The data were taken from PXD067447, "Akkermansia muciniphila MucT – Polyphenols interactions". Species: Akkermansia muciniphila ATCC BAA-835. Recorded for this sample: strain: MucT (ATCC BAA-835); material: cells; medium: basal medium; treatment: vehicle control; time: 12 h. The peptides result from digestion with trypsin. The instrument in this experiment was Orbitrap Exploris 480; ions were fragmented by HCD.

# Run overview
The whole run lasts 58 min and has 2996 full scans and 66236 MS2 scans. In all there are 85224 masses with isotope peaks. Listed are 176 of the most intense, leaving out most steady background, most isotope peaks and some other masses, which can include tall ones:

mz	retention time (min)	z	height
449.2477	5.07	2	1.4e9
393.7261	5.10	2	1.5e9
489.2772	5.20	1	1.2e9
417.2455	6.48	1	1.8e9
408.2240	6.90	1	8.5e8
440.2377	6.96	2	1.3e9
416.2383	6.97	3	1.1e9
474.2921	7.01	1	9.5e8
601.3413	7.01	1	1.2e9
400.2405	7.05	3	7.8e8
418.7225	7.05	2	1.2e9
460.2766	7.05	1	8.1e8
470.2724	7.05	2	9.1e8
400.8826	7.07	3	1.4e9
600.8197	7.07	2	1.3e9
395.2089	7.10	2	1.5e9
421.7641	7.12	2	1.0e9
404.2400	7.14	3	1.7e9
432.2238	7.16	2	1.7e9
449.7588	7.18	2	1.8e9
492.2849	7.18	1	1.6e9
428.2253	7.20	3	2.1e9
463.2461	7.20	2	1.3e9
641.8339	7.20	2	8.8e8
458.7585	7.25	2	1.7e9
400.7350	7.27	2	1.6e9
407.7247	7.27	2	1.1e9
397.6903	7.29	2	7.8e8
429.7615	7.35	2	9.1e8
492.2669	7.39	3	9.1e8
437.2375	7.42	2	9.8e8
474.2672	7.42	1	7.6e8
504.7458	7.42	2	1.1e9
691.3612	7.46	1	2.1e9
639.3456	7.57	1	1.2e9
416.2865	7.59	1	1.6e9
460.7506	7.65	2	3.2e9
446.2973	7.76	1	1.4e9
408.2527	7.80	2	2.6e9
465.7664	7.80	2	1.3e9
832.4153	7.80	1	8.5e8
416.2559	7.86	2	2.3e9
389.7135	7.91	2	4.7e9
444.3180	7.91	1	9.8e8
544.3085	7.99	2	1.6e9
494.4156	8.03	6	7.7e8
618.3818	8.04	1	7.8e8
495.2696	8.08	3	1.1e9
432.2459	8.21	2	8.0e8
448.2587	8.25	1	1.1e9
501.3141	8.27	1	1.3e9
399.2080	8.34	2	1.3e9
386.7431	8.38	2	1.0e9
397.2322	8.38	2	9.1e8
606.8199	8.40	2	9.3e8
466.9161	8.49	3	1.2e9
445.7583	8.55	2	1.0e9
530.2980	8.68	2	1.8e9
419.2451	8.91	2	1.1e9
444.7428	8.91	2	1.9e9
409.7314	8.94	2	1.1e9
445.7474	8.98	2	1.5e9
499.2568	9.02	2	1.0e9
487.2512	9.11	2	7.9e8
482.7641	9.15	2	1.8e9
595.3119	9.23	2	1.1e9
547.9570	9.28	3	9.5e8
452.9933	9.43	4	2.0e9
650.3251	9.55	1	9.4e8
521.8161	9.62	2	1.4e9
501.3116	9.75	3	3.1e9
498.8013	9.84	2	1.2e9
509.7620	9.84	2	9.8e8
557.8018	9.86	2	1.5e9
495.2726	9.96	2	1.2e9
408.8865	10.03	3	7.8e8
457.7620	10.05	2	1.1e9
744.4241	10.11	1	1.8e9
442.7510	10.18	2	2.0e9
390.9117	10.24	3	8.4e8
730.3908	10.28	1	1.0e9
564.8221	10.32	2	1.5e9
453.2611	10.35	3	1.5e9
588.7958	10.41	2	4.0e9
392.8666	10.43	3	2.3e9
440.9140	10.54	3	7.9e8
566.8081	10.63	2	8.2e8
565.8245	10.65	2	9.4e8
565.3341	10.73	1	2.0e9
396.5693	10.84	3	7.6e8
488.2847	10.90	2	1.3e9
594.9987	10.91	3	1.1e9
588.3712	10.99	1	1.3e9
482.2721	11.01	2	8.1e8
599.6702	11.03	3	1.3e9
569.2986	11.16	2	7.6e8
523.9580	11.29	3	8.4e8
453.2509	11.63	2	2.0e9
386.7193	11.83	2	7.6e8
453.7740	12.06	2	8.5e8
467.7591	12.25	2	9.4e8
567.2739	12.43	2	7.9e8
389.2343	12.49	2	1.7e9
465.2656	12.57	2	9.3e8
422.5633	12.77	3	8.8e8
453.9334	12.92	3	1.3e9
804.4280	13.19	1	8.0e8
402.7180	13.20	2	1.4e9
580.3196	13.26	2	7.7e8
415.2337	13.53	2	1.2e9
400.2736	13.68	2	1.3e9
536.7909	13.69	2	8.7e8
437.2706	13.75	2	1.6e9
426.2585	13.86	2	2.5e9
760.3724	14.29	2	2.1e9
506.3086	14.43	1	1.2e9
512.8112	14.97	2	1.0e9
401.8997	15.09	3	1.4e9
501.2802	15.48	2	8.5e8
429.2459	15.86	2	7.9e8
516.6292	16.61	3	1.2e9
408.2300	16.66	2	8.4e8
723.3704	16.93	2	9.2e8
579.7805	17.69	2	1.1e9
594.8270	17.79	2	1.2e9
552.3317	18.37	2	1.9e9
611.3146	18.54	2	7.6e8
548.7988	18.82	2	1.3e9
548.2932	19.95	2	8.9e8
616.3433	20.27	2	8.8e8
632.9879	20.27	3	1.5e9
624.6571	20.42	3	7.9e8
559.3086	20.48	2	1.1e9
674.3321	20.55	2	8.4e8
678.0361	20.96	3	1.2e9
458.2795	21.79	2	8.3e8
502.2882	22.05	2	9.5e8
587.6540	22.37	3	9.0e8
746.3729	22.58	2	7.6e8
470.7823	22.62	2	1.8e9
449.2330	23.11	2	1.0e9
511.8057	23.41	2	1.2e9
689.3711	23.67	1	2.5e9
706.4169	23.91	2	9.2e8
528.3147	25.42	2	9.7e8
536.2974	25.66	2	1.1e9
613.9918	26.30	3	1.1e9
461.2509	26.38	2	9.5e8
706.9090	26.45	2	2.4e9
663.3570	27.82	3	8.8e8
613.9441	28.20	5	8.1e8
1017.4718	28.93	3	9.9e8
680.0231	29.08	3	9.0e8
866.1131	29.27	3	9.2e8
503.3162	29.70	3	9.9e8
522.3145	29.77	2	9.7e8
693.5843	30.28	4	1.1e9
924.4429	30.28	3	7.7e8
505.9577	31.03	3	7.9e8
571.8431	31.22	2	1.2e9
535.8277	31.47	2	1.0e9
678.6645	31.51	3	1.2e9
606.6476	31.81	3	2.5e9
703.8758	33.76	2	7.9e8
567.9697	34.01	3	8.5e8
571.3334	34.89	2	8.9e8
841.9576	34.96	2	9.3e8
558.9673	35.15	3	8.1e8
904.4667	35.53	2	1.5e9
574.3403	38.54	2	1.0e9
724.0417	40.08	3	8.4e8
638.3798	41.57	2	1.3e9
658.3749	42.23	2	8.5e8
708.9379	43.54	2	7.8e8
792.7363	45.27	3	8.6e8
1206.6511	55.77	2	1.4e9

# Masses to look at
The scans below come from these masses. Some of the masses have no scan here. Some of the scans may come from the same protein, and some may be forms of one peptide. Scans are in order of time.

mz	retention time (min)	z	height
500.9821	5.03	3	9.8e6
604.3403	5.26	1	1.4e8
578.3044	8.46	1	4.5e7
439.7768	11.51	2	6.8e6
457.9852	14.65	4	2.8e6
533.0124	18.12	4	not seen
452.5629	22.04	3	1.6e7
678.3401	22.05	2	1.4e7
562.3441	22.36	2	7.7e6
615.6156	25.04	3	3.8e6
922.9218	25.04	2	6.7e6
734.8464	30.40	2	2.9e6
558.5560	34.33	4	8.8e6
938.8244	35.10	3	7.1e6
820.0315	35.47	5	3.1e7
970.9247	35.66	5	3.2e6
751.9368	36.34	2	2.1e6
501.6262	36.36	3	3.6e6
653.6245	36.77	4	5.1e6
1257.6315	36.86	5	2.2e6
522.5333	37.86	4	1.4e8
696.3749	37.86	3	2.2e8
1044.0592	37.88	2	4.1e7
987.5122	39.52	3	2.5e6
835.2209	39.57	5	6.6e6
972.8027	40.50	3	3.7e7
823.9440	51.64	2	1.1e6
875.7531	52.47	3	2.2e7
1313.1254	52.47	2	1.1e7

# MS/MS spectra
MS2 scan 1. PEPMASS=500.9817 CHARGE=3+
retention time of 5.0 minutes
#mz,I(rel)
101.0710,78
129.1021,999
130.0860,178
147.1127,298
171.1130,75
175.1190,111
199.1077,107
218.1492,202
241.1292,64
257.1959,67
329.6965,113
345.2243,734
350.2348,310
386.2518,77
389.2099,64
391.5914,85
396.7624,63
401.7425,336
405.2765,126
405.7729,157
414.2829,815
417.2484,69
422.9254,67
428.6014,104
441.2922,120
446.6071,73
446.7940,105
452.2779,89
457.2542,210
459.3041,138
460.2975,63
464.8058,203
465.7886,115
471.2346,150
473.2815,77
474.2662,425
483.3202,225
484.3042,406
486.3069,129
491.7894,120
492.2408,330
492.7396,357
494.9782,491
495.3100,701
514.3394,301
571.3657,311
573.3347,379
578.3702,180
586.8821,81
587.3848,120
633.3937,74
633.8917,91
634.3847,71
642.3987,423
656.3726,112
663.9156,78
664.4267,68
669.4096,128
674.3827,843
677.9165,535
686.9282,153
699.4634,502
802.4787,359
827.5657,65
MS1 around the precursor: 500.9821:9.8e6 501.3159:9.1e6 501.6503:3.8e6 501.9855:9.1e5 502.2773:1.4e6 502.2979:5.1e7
Putative peptide: not identified

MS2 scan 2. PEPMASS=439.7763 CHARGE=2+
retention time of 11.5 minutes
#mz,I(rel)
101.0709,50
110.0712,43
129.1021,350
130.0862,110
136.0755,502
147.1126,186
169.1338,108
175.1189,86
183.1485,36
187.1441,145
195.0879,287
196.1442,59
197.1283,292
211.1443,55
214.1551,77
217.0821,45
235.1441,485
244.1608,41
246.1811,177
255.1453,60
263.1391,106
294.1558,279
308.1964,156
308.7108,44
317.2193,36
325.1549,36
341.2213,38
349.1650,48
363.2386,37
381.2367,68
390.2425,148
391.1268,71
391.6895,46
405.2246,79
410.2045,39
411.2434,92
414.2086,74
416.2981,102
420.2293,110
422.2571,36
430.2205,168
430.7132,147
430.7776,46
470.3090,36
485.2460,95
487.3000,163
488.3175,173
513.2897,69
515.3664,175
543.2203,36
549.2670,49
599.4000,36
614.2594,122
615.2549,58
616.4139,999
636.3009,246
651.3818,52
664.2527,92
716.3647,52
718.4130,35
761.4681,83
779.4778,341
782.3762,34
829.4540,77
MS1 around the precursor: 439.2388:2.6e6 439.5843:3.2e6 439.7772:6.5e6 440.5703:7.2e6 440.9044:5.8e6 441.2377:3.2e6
Putative peptide: VYTVLRK [confident]
Protein: YbjN domain-containing protein (Amuc_1940, B2UNN7)
Peak annotations: y1-18 = 129.1021, y1-17 = 130.0862, Imm-Y = 136.0755, y1 = 147.1126, a2 = 235.1441, b2 = 263.1391, y5^2 = 308.7108, y6-18^2 = 381.2367, y6^2 = 390.2425, y3 = 416.2981, internal TVLR = 470.3090, y4 = 515.3664, y5 = 616.4139, y6-18 = 761.4681, y6 = 779.4778

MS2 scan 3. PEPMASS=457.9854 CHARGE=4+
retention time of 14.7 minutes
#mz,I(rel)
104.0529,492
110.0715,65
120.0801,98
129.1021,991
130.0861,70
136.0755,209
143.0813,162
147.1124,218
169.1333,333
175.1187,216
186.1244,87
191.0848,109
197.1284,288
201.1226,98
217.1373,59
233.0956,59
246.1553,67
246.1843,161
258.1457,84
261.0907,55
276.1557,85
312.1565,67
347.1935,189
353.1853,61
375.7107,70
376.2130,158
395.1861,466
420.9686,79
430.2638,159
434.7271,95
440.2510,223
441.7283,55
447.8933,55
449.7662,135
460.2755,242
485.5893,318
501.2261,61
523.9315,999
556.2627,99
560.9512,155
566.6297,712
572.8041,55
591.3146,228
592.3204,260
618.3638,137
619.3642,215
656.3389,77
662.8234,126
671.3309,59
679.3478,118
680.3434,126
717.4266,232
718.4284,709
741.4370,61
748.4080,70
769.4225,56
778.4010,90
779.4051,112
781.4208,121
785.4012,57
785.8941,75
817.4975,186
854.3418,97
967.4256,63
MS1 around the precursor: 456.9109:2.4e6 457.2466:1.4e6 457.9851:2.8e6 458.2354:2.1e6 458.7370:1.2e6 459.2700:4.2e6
Putative peptide: MKDLALRPDCPERER [confident]
Protein: Tetratricopeptide TPR_2 repeat protein (Amuc_2168, B2UPU7)
Peak annotations: Imm-M = 104.0529, y1 = 175.1187, y6^2 = 395.1861, y11^3 = 447.8933, y12^3 = 485.5893, y8^2 = 501.2261, y13^3 = 523.9315, y14^3 = 566.6297, y11-17^2 = 662.8234, y11^2 = 671.3309

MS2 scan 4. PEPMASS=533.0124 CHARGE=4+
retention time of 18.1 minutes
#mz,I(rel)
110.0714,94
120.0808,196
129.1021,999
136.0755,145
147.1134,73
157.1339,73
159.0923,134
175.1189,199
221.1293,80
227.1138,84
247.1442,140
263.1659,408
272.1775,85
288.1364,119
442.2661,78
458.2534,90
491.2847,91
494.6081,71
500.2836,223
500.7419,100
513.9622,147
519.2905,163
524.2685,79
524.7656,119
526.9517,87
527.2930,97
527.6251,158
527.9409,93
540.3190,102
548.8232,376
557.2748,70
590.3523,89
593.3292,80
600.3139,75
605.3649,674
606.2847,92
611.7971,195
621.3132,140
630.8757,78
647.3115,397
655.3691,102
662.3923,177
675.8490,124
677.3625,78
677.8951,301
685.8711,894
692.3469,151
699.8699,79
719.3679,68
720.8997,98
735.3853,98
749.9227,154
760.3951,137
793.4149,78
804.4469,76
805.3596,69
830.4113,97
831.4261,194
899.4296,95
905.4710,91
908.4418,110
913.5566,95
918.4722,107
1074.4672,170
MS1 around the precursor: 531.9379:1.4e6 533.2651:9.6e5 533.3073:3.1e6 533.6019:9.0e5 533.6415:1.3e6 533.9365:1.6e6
Putative peptide: KRGEETEWITSADDHNIK [probable]
Protein: YbjN domain-containing protein (Amuc_1940, B2UNN7)
Peak annotations: Imm-H = 110.0714, y1-18 = 129.1021, y1 = 147.1134, Imm-W = 159.0923, y9^2 = 500.7419, y10^2 = 557.2748, b5 = 600.3139, b7 = 830.4113, y8 = 899.4296

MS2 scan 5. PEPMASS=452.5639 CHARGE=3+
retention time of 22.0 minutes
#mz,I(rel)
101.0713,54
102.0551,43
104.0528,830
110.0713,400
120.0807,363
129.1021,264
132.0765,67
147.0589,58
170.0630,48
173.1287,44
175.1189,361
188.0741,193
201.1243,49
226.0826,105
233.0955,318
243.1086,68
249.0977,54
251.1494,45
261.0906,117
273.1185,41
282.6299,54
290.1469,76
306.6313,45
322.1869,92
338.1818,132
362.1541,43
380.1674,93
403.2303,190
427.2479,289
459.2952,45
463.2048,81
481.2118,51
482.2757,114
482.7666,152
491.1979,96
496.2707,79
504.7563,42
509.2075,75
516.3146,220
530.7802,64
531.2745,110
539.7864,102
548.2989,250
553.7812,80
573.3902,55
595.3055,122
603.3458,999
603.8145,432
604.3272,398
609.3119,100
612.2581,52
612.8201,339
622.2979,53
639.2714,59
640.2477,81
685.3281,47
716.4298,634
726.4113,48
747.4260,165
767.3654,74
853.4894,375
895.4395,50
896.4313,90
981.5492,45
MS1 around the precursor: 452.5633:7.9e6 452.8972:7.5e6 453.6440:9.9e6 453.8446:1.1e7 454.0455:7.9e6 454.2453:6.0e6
Putative peptide: MENQHLSLLDR [confident]
Protein: YbjN domain-containing protein (Amuc_1940, B2UNN7)
Peak annotations: Imm-Q = 101.0713, Imm-E = 102.0551, Imm-M = 104.0528, Imm-H = 110.0713, internal LS-28 = 173.1287, y1 = 175.1189, internal LS = 201.1243, a2 = 233.0955, internal NQ = 243.1086, internal HL = 251.1494, b2 = 261.0906, y2-17 = 273.1185, y2 = 290.1469, internal HLS = 338.1818, internal NQH = 380.1674, y3 = 403.2303, y7^2 = 427.2479, y8-18^2 = 482.2757, y8-17^2 = 482.7666, internal ENQH = 509.2075, y4 = 516.3146, y9-17^2 = 539.7864, y9^2 = 548.2989, y5 = 603.3458, y10-18^2 = 603.8145, a5 = 612.2581, y10^2 = 612.8201, b5 = 640.2477, y6 = 716.4298, y7 = 853.4894, y8 = 981.5492

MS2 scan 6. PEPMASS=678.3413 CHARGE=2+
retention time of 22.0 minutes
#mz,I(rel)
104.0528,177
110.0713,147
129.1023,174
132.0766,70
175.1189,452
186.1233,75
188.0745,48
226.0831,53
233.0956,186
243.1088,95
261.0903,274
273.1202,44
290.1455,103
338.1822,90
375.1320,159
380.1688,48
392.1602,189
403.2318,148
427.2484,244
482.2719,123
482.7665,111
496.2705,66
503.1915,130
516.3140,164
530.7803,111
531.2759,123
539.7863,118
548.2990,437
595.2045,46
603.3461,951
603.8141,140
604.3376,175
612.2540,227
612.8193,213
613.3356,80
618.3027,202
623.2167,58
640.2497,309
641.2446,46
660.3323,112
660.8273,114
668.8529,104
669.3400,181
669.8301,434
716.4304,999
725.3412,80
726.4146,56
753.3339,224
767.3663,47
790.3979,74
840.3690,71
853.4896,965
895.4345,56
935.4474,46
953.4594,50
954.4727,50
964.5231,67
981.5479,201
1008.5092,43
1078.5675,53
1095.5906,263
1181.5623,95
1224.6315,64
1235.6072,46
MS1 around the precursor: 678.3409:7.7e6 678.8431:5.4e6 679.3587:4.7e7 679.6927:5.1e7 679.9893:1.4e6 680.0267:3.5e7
The same neutral mass as scan 5, at another charge and at about the same time. The peaks in common include scan 5's y4, y5, y6, y7, y7^2, y8, y9^2 and y10^2.
Putative peptide: MENQHLSLLDR [confident]
Protein: YbjN domain-containing protein (Amuc_1940, B2UNN7)
Peak annotations: Imm-M = 104.0528, Imm-H = 110.0713, y1 = 175.1189, a2 = 233.0956, internal NQ = 243.1088, b2 = 261.0903, y2-17 = 273.1202, y2 = 290.1455, internal HLS = 338.1822, b3 = 375.1320, internal NQH = 380.1688, y3 = 403.2318, y7^2 = 427.2484, y8-18^2 = 482.2719, y8-17^2 = 482.7665, b4 = 503.1915, y4 = 516.3140, y9-17^2 = 539.7863, y9^2 = 548.2990, y5 = 603.3461, y10-18^2 = 603.8141, a5 = 612.2540, y10^2 = 612.8193, b5 = 640.2497, p-18^2 = 669.3400, p-17^2 = 669.8301, y6 = 716.4304, a6 = 725.3412, b6 = 753.3339, b7 = 840.3690, y7 = 853.4896, b8-18 = 935.4474, b8 = 953.4594, y8-17 = 964.5231, y8 = 981.5479, y9-17 = 1078.5675, y9 = 1095.5906, b10 = 1181.5623, y10 = 1224.6315

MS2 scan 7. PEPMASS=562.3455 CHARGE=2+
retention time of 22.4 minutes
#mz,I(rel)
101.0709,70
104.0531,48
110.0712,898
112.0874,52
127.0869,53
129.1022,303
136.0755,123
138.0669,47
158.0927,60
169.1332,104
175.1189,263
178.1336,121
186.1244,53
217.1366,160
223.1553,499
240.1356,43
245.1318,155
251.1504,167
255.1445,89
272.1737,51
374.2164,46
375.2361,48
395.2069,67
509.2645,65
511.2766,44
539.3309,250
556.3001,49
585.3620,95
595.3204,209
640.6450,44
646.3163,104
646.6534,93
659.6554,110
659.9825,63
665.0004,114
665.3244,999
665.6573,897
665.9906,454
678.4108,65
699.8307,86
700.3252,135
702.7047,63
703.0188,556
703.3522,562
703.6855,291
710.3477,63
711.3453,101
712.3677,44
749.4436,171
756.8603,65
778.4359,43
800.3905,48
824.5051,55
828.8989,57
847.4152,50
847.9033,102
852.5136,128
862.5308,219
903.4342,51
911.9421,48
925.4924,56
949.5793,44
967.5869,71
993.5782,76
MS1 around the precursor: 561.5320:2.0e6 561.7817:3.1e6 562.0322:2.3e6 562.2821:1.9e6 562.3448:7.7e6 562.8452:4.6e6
Putative peptide: LMLARPGLPR [probable]
Protein: Tetratricopeptide TPR_2 repeat protein (Amuc_2168, B2UPU7)
Peak annotations: Imm-M = 104.0531, Imm-R-17 = 112.0874, y1-17 = 158.0927, y1 = 175.1189, a2 = 217.1366, b2 = 245.1318, y2-17 = 255.1445, y2 = 272.1737, y5 = 539.3309, b5 = 585.3620, y6-17 = 678.4108, y7-17 = 749.4436, b8 = 852.5136, y8-17 = 862.5308, b9 = 949.5793, y9-17 = 993.5782

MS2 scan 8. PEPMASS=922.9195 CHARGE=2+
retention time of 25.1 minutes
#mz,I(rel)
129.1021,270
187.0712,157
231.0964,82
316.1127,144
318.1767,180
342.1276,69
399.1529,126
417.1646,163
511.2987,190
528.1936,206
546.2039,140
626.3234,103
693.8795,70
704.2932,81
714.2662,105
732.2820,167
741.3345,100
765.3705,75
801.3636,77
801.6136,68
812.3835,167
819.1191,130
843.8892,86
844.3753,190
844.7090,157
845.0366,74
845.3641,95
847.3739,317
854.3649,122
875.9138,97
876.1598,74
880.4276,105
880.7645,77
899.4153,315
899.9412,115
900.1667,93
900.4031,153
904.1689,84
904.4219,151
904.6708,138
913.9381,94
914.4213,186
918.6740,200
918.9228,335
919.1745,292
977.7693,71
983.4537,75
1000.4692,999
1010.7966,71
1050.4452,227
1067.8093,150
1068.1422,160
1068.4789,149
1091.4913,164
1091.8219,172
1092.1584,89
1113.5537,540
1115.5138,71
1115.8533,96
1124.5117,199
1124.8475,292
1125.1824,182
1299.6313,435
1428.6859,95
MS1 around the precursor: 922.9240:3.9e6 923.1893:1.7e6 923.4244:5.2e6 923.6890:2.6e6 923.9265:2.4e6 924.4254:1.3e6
Relative to scan 4, the neutral mass is about 284.20 Da lighter. Recurring here: scan 4's y8. Shifted by that mass: that scan's b5 to 316.1127 (b3 here), b7 to 546.2039 (b5 here).
Putative peptide: GEETEWITSADDHNIK [confident]
Protein: YbjN domain-containing protein (Amuc_1940, B2UNN7)
Peak annotations: y1-18 = 129.1021, b2 = 187.0712, internal ET = 231.0964, b3 = 316.1127, b4-18 = 399.1529, b4 = 417.1646, y4 = 511.2987, b5-18 = 528.1936, b5 = 546.2039, y5 = 626.3234, a6 = 704.2932, b6-18 = 714.2662, b6 = 732.2820, y13^2 = 765.3705, y7 = 812.3835, b7 = 845.3641, y8 = 899.4153, p-17^2 = 914.4213, y9-17 = 983.4537, y9 = 1000.4692, y10 = 1113.5537, y11 = 1299.6313, y12 = 1428.6859

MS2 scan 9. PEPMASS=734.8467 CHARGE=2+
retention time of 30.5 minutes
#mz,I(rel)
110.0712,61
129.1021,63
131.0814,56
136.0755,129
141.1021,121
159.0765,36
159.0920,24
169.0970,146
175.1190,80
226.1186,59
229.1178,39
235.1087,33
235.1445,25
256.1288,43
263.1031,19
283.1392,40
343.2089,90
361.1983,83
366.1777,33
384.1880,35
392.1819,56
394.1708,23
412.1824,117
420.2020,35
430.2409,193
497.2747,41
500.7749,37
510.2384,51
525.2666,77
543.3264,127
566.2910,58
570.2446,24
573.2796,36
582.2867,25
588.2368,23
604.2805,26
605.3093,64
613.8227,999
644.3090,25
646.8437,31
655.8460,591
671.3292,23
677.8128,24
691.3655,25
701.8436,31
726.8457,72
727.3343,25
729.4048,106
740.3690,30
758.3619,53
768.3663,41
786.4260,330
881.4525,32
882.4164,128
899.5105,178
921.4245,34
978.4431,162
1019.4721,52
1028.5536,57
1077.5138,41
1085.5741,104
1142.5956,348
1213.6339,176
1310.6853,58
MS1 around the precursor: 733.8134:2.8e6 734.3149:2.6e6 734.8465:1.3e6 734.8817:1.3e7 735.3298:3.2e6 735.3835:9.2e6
Putative peptide: IDYVGYNAPDWR [probable]
Protein: Glycoside hydrolase family 16 (Amuc_2108, B2UPN9)
Peak annotations: Imm-Y = 136.0755, Imm-W = 159.0920, y1 = 175.1190, b2 = 229.1178, y2 = 361.1983, b3 = 392.1819, y4 = 573.2796, y5 = 644.3090, y6 = 758.3619, y7 = 921.4245, y8 = 978.4431, y9 = 1077.5138
Apparently also in the isolation window: SAPAGGELGWISPAR, 2+, precursor 734.88. Ions: b2 = 159.0765, b3 = 256.1288, y3 = 343.2089, b5 = 384.1880, y4 = 430.2409, y5 = 543.3264, y6 = 729.4048, y7 = 786.4260, y8 = 899.5105, y9 = 1028.5536, y10 = 1085.5741, y11 = 1142.5956, y12 = 1213.6339, y13 = 1310.6853

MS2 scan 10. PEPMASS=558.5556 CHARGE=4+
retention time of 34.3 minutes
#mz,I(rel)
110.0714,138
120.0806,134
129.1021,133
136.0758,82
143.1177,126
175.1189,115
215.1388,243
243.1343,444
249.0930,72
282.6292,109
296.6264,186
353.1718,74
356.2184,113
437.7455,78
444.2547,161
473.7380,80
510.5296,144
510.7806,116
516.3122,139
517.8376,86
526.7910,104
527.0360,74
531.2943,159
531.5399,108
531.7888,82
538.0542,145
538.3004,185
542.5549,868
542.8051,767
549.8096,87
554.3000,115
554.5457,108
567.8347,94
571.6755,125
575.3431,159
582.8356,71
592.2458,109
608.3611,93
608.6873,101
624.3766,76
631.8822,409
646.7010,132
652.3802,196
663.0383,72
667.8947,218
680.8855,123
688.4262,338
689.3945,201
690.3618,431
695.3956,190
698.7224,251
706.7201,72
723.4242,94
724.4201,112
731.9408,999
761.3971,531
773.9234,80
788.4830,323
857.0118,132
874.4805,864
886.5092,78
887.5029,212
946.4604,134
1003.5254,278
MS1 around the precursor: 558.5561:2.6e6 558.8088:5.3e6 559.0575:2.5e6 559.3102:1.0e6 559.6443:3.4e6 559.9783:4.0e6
Putative peptide: M[Oxidation]ENQHLSLLDRVYTVLRK [probable]
Protein: YbjN domain-containing protein (Amuc_1940, B2UNN7)
Peak annotations: Imm-H = 110.0714, y1-18 = 129.1021, Imm-Y = 136.0758, a2 = 249.0930, p-64^4 = 542.5549, p-64^4 13C = 542.8051, p-17^4 = 554.3000, p-17^4 13C = 554.5457, y14^3 = 571.6755, y9^2 = 575.3431, b5-64 = 592.2458, y10^2 = 631.8822, y16^3 = 652.3802, y11^2 = 688.4262, y17^3 = 695.3956, y12-17^2 = 723.4242, y12^2 = 731.9408, y13^2 = 788.4830, y14^2 = 857.0118

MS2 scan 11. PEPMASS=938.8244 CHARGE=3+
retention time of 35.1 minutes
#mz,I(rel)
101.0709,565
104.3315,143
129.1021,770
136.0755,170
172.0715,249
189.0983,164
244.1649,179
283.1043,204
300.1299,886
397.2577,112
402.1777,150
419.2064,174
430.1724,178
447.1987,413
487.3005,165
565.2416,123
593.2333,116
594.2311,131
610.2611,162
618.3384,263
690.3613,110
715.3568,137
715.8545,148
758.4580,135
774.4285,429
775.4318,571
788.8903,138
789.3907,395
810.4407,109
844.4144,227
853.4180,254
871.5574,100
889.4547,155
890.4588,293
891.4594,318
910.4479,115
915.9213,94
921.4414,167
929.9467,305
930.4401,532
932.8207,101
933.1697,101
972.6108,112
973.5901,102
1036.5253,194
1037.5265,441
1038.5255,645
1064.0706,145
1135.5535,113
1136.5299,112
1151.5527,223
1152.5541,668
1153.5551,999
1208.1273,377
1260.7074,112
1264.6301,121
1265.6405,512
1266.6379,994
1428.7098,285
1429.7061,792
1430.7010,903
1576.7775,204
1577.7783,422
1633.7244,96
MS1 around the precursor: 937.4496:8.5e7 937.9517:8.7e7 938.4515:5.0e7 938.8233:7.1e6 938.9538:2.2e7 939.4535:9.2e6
Putative peptide: unknown
Seems to contain ions of: GNQFYLDFDGVMSRPK, 2+, precursor 937.45. Ions: b2 = 172.0715, y2 = 244.1649, b3 = 300.1299, b4 = 447.1987, y4 = 487.3005, b5 = 610.2611, y5 = 618.3384, y7 = 774.4285, y8 = 889.4547, y9 = 1036.5253, y10 = 1151.5527, y11 = 1264.6301

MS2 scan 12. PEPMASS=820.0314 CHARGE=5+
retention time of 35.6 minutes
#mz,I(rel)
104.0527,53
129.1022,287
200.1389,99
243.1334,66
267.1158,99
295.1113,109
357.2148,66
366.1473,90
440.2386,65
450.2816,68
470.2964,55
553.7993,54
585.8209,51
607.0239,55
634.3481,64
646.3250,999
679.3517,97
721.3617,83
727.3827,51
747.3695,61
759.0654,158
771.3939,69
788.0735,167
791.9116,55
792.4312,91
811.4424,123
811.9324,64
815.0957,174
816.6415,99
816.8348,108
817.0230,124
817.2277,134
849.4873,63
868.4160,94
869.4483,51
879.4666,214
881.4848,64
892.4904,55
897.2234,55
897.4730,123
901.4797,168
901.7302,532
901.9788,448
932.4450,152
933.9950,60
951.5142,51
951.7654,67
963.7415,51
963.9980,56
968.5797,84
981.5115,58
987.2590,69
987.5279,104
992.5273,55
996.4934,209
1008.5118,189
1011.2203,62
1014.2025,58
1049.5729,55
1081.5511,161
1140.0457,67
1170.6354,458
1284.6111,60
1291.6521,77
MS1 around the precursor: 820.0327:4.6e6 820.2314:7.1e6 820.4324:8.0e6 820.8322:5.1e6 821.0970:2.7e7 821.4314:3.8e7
Putative peptide: no peptide assigned

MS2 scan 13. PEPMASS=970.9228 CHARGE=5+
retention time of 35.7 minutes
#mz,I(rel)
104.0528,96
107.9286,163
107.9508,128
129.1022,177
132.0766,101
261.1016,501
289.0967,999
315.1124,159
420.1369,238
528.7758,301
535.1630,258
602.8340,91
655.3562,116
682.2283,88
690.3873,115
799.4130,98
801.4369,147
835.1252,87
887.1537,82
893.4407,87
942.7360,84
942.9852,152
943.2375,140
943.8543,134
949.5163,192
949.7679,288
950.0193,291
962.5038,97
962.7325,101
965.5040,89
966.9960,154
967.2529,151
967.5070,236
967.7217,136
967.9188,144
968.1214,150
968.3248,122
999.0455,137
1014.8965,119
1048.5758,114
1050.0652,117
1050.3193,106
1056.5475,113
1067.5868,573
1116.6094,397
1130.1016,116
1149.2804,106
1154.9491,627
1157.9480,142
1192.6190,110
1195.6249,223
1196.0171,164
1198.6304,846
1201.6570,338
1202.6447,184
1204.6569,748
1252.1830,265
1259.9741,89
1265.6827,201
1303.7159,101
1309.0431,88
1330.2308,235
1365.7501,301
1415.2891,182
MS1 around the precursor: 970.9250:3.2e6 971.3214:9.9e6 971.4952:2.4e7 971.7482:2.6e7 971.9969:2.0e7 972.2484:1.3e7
Putative peptide: unknown

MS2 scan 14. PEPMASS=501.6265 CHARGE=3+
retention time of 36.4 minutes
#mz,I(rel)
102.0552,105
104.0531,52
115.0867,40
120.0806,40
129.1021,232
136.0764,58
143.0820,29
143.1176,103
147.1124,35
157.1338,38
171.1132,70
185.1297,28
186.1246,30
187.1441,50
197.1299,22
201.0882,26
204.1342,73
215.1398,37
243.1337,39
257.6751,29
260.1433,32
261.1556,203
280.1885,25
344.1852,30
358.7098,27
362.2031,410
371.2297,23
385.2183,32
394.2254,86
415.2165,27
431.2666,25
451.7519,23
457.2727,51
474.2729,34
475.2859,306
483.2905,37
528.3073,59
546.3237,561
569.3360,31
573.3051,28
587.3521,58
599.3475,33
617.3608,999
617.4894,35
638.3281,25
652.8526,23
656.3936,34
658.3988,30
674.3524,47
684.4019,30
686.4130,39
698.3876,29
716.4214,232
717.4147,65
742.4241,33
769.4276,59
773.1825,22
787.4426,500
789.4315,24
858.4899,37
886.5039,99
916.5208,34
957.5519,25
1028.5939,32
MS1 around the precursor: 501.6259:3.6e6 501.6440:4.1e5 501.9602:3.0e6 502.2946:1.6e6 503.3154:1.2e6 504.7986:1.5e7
Putative peptide: MKLTLEAVAALTGGK [confident]
Protein: UDP-3-O-acylglucosamine N-acyltransferase (lpxD, B2UND2)
Peak annotations: Imm-E = 102.0552, Imm-M = 104.0531, internal AA-28 = 115.0867, y1-18 = 129.1021, internal AA = 143.0820, internal AV-28 = 143.1176, y1 = 147.1124, internal AL-28 = 157.1338, internal AV = 171.1132, internal AL = 185.1297, y2-18 = 186.1246, internal LT-28 = 187.1441, internal LT-18 = 197.1299, internal EA = 201.0882, y2 = 204.1342, internal LT = 215.1398, internal LE = 243.1337, b2 = 260.1433, y3 = 261.1556, b6^2 = 358.7098, y4 = 362.2031, b7-18^2 = 385.2183, b7^2 = 394.2254, internal TLEA = 415.2165, y5-18 = 457.2727, b4 = 474.2729, y5 = 475.2859, y6-18 = 528.3073, y6 = 546.3237, b5 = 587.3521, y7-18 = 599.3475, y7 = 617.3608, y14^2 = 686.4130, b6-18 = 698.3876, y8 = 716.4214, b7-18 = 769.4276, b7 = 787.4426, b8 = 886.5039, y10 = 916.5208, b9 = 957.5519, b10 = 1028.5939

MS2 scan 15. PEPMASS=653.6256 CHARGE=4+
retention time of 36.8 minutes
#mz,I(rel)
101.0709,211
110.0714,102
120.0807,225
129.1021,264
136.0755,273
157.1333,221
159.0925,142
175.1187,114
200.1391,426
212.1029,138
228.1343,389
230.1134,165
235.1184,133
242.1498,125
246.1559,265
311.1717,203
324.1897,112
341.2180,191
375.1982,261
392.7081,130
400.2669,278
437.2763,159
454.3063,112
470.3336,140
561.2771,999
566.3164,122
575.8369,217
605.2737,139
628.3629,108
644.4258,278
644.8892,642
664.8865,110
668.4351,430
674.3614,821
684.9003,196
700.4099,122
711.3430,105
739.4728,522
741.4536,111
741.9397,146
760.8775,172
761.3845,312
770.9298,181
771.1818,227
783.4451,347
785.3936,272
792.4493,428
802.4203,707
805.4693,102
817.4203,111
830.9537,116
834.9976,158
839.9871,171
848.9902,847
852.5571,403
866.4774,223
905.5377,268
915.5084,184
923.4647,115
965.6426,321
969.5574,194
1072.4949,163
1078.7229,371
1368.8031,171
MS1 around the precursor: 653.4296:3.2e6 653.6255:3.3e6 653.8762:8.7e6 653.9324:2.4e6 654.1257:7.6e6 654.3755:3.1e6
Putative peptide: AASVPLDKKHPLAPGTLLQLWEAR [likely]; or AASVPLDKKHPLAPGTLLQIWEAR [unlikely]
Mass alone cannot separate the I and L versions.
Protein: Tetratricopeptide TPR_2 repeat protein (Amuc_2168, B2UPU7)
Peak annotations under the best match: Imm-Q = 101.0709, Imm-H = 110.0714, Imm-W = 159.0925, y1 = 175.1187, b3-18 = 212.1029, b3 = 230.1134, internal HP = 235.1184, internal LQ = 242.1498, y2 = 246.1559, b4-18 = 311.1717, y3 = 375.1982, y6-18^2 = 392.7081, y4 = 561.2771, b13^2 = 664.8865, y5 = 674.3614, b16-18^2 = 783.4451, y6-17 = 785.3936, b16^2 = 792.4493, y6 = 802.4203, b17-18^2 = 839.9871, b17^2 = 848.9902, b18^2 = 905.5377, y7 = 915.5084, b19^2 = 969.5574

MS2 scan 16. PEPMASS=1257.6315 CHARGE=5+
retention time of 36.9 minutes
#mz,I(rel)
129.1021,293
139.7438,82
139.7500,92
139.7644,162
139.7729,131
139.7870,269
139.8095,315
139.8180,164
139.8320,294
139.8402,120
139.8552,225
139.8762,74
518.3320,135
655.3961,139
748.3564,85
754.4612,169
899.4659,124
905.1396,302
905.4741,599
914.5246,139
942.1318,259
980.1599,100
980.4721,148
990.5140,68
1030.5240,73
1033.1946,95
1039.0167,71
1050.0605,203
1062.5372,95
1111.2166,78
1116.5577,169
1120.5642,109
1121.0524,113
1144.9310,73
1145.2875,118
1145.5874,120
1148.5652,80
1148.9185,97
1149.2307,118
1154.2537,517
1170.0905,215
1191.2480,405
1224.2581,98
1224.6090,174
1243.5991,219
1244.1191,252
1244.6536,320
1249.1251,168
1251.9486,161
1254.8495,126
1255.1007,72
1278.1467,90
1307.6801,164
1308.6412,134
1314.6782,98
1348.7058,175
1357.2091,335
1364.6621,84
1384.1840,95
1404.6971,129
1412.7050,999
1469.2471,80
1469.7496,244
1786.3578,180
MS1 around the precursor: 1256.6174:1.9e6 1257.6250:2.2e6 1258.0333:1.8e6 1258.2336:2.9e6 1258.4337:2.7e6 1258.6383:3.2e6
Putative peptide: unidentified

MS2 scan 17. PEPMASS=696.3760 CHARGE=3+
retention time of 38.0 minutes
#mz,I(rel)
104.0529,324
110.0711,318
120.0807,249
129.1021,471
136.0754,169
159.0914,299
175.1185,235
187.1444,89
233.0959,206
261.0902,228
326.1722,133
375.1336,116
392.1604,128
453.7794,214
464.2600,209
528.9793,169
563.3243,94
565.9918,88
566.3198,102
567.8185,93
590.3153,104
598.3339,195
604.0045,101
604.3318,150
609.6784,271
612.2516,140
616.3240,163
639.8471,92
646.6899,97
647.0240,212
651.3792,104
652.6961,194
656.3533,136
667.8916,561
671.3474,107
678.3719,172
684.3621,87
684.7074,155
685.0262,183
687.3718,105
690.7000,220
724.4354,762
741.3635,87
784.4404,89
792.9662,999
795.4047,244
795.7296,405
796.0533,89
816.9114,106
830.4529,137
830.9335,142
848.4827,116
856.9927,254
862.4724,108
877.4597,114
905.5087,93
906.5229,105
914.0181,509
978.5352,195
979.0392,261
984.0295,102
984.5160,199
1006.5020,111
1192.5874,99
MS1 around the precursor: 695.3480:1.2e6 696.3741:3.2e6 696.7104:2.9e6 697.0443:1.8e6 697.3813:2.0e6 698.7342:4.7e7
Against scan 5, the neutral mass is about 731.44 Da heavier. Recurring here: scan 5's b2 and y1. Moved by the same mass, divided by the ion's charge: that scan's y7^2 to 792.9662 (y13^2 here), y9^2 to 914.0181 (y15^2 here), y10^2 to 978.5352 (y16^2 here).
Putative peptide: MENQHLSLLDRVYTVLR [confident]
Protein: YbjN domain-containing protein (Amuc_1940, B2UNN7)
Peak annotations: Imm-M = 104.0529, Imm-H = 110.0711, Imm-Y = 136.0754, y1 = 175.1185, a2 = 233.0959, b2 = 261.0902, b3 = 375.1336, y7^2 = 453.7794, y15^3 = 609.6784, y5 = 651.3792, y16^3 = 652.6961, y11^2 = 667.8916, p-17^3 = 690.7000, y12^2 = 724.4354, y13^2 = 792.9662, y14-17^2 = 848.4827, y14^2 = 856.9927, y15-17^2 = 905.5087, y15^2 = 914.0181, y16^2 = 978.5352, y16^2 13C = 979.0392

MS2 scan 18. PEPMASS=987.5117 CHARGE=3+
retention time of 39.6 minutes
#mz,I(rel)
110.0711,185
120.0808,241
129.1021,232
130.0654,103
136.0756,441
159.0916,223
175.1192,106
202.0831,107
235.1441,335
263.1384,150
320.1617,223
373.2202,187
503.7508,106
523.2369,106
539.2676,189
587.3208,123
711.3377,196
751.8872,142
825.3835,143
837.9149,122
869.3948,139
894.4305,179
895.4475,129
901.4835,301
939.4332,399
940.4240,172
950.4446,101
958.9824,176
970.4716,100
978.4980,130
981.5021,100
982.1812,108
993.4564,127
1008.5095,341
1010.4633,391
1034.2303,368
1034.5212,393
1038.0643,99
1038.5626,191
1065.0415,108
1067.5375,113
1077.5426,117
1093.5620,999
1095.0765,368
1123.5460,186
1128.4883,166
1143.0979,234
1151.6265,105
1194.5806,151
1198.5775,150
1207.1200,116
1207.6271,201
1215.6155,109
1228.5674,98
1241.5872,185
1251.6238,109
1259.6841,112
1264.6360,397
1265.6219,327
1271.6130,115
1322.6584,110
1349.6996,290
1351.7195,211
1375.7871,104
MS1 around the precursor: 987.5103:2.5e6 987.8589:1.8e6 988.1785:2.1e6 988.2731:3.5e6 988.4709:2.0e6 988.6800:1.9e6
Putative peptide: YVGIDQVGIVELGDDVDVGANTTIDRAR [probable]
Protein: UDP-3-O-acylglucosamine N-acyltransferase (lpxD, B2UND2)
Peak annotations: Imm-Y = 136.0756, y1 = 175.1192, a2 = 235.1441, b2 = 263.1384, b3 = 320.1617, y11^2 = 587.3208, y14^2 = 751.8872, y16^2 = 837.9149, y18-17^2 = 950.4446, y18^2 = 958.9824, p-18^3 = 981.5021, y19^2 = 1008.5095, y20^2 = 1065.0415, y21^2 = 1093.5620, y22^2 = 1143.0979, y23^2 = 1207.1200, y23^2 13C = 1207.6271, y24^2 = 1264.6360, y12-17 = 1271.6130, y26^2 = 1349.6996

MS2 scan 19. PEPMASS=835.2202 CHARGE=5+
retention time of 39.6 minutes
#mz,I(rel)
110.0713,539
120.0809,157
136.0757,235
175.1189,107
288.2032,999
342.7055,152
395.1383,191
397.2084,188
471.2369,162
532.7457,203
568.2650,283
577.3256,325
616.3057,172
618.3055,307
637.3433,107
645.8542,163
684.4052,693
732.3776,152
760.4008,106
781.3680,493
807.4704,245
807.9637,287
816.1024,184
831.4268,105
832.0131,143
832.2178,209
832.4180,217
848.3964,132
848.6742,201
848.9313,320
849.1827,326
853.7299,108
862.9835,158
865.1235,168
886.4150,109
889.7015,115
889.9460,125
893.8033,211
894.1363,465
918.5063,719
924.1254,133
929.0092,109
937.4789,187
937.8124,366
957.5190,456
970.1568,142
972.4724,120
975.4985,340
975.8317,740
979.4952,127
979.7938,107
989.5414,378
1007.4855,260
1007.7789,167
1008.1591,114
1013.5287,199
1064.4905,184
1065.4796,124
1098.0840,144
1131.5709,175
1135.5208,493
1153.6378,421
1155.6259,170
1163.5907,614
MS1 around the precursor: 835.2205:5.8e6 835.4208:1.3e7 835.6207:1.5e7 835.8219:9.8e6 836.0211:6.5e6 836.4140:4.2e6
Putative peptide: not identified

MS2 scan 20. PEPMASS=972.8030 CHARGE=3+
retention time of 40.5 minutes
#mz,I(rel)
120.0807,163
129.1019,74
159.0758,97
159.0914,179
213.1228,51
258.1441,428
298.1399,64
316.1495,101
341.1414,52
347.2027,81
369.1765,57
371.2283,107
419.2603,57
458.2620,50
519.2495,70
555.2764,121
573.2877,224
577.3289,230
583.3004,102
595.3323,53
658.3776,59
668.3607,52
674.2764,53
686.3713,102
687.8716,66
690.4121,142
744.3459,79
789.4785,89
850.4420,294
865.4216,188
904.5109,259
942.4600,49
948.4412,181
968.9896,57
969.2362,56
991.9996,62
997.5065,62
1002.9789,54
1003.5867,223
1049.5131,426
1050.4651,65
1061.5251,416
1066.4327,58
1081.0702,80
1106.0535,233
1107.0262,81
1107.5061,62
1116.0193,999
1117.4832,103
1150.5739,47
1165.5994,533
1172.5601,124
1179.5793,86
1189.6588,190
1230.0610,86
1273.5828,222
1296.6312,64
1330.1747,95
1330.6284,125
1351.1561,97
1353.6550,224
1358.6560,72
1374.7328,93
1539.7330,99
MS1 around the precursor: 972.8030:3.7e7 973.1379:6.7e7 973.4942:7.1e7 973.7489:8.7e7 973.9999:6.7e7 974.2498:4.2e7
Putative peptide: TGVLSDIPENSTYWGMPAFPYKDATR [confident]
Protein: UDP-3-O-acylglucosamine N-acyltransferase (lpxD, B2UND2)
Peak annotations: Imm-F = 120.0807, b2 = 159.0758, Imm-W = 159.0914, b3 = 258.1441, internal LSD-18 = 298.1399, internal LSD = 316.1495, y3 = 347.2027, b4 = 371.2283, b5 = 458.2620, b6-18 = 555.2764, b6 = 573.2877, y10^2 = 583.3004, a7 = 658.3776, b7-18 = 668.3607, b7 = 686.3713, y7 = 850.4420, y8 = 997.5065, y17^2 = 1002.9789, y19-17^2 = 1107.5061, y19^2 = 1116.0193, y10 = 1165.5994, y20^2 = 1172.5601, y21^2 = 1230.0610, y22^2 = 1273.5828, y11 = 1296.6312, y12 = 1353.6550, y13 = 1539.7330
Apparently also in the isolation window: EFRVEASELPAEGAKDPGVDLFSAGQWVDVIGTSKGK, 4+, precursor 973.25. Ions: y4 = 419.2603, y6 = 577.3289, y7 = 690.4121, y8 = 789.4785, y9 = 904.5109, b8 = 948.4412, b9 = 1061.5251, y11 = 1189.6588, b12 = 1358.6560, y13 = 1374.7328

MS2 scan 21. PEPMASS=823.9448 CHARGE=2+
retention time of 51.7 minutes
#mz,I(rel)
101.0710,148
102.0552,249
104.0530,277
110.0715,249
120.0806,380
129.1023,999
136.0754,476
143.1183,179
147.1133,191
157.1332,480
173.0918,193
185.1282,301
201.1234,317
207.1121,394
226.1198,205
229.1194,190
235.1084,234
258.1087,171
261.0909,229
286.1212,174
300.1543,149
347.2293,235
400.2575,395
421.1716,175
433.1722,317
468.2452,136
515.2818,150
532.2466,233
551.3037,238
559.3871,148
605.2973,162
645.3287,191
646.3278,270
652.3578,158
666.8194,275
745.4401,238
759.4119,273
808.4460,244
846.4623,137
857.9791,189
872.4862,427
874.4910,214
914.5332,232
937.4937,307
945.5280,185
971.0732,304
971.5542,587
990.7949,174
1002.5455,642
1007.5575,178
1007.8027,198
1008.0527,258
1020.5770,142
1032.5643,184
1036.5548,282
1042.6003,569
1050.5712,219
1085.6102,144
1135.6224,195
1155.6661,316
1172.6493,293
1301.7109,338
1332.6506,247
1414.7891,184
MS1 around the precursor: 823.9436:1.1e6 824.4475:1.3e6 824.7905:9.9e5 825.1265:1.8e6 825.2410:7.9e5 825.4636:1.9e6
Putative peptide: AYADALAVLLMDGPVK [confident]
Protein: Tetratricopeptide TPR_2 repeat protein (Amuc_2168, B2UPU7)
Peak annotations: Imm-M = 104.0530, y1-18 = 129.1023, Imm-Y = 136.0754, y1 = 147.1133, a2 = 207.1121, b2 = 235.1084, internal ADA = 258.1087, internal DAL = 300.1543, y4 = 400.2575, b4 = 421.1716, y5 = 515.2818, b6 = 605.2973, y6 = 646.3278, y7 = 759.4119, y8 = 872.4862, y9 = 971.5542, y10 = 1042.6003, y11 = 1155.6661
Apparently also in the isolation window: ATMEVILATKIEGLGAEADLVTVK, 3+, precursor 824.79. Ions: b2 = 173.0918, y3 = 347.2293, b5 = 532.2466, y5 = 559.3871, b6 = 645.3287, y8 = 874.4910, y9 = 945.5280, y10 = 1002.5455, y12 = 1172.6493, y14 = 1414.7891

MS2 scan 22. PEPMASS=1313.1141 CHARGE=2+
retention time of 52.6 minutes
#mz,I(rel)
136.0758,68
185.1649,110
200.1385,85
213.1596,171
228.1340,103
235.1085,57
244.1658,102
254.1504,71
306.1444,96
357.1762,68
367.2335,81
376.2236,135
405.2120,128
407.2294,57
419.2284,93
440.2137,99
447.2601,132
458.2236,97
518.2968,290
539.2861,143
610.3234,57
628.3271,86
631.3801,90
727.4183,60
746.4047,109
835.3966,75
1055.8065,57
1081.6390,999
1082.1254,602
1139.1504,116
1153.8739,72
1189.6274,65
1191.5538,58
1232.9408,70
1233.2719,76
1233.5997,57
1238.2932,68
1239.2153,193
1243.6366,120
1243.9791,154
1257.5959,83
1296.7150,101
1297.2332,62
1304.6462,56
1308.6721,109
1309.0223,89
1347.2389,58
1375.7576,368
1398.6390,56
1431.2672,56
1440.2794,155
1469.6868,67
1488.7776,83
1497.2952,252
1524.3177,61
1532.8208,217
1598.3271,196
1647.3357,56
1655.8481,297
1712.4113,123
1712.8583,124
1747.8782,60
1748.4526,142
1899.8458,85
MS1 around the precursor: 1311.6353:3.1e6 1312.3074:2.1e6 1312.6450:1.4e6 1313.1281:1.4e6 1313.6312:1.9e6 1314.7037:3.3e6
Putative peptide: NIETVAVETAEAYSHIMETEYPK [probable]
Protein: YbjN domain-containing protein (Amuc_1940, B2UNN7)
Peak annotations: Imm-Y = 136.0758, a2 = 200.1385, b2 = 228.1340, y2 = 244.1658, b3 = 357.1762, y3 = 407.2294, b4-18 = 440.2137, b4 = 458.2236, b5-18 = 539.2861, b6-18 = 610.3234, b6 = 628.3271, b21^2 = 1191.5538

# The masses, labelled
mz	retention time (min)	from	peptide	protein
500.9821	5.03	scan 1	unknown	-
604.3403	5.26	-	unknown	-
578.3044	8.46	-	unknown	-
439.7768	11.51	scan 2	VYTVLRK	YbjN domain-containing protein (B2UNN7)
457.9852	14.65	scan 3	MKDLALRPDCPERER	Tetratricopeptide TPR_2 repeat protein (B2UPU7)
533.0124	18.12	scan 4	KRGEETEWITSADDHNIK	YbjN domain-containing protein (B2UNN7)
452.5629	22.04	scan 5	MENQHLSLLDR	YbjN domain-containing protein (B2UNN7)
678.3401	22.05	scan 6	MENQHLSLLDR	YbjN domain-containing protein (B2UNN7)
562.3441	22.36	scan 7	LMLARPGLPR	Tetratricopeptide TPR_2 repeat protein (B2UPU7)
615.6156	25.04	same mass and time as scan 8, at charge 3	GEETEWITSADDHNIK	YbjN domain-containing protein (B2UNN7)
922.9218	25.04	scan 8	GEETEWITSADDHNIK	YbjN domain-containing protein (B2UNN7)
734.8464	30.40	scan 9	IDYVGYNAPDWR	Glycoside hydrolase family 16 (B2UPN9)
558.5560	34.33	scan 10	M[Oxidation]ENQHLSLLDRVYTVLRK	YbjN domain-containing protein (B2UNN7)
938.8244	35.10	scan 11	unknown	-
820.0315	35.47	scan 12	unknown	-
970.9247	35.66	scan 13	unknown	-
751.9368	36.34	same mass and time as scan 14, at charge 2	MKLTLEAVAALTGGK	lpxD
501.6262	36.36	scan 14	MKLTLEAVAALTGGK	lpxD
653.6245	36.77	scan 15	AASVPLDKKHPLAPGTLLQLWEAR (I or L uncertain)	Tetratricopeptide TPR_2 repeat protein (B2UPU7)
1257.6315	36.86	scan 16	unknown	-
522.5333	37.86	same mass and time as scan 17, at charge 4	MENQHLSLLDRVYTVLR	YbjN domain-containing protein (B2UNN7)
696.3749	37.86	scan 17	MENQHLSLLDRVYTVLR	YbjN domain-containing protein (B2UNN7)
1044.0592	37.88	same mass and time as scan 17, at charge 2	MENQHLSLLDRVYTVLR	YbjN domain-containing protein (B2UNN7)
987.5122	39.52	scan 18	YVGIDQVGIVELGDDVDVGANTTIDRAR	lpxD
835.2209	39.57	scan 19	unknown	-
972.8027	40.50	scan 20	TGVLSDIPENSTYWGMPAFPYKDATR	lpxD
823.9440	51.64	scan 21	AYADALAVLLMDGPVK	Tetratricopeptide TPR_2 repeat protein (B2UPU7)
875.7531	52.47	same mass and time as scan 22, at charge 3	NIETVAVETAEAYSHIMETEYPK	YbjN domain-containing protein (B2UNN7)
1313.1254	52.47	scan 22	NIETVAVETAEAYSHIMETEYPK	YbjN domain-containing protein (B2UNN7)

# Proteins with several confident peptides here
- Scans 2, 4, 5, 6, 8, 10, 17 and 22: 7 peptides of YbjN domain-containing protein (Amuc_1940, B2UNN7). These scans cover residues 1-35 and 129-151 of its 151 residues.
- Scans 3, 7, 15 and 21: 4 peptides of Tetratricopeptide TPR_2 repeat protein (Amuc_2168, B2UPU7). These scans cover residues 132-162, 329-352 and 358-367 of its 537 residues.
- Scans 14, 18 and 20: 3 peptides of UDP-3-O-acylglucosamine N-acyltransferase (lpxD, B2UND2). These scans cover residues 1-15, 196-223 and 293-318 of its 345 residues.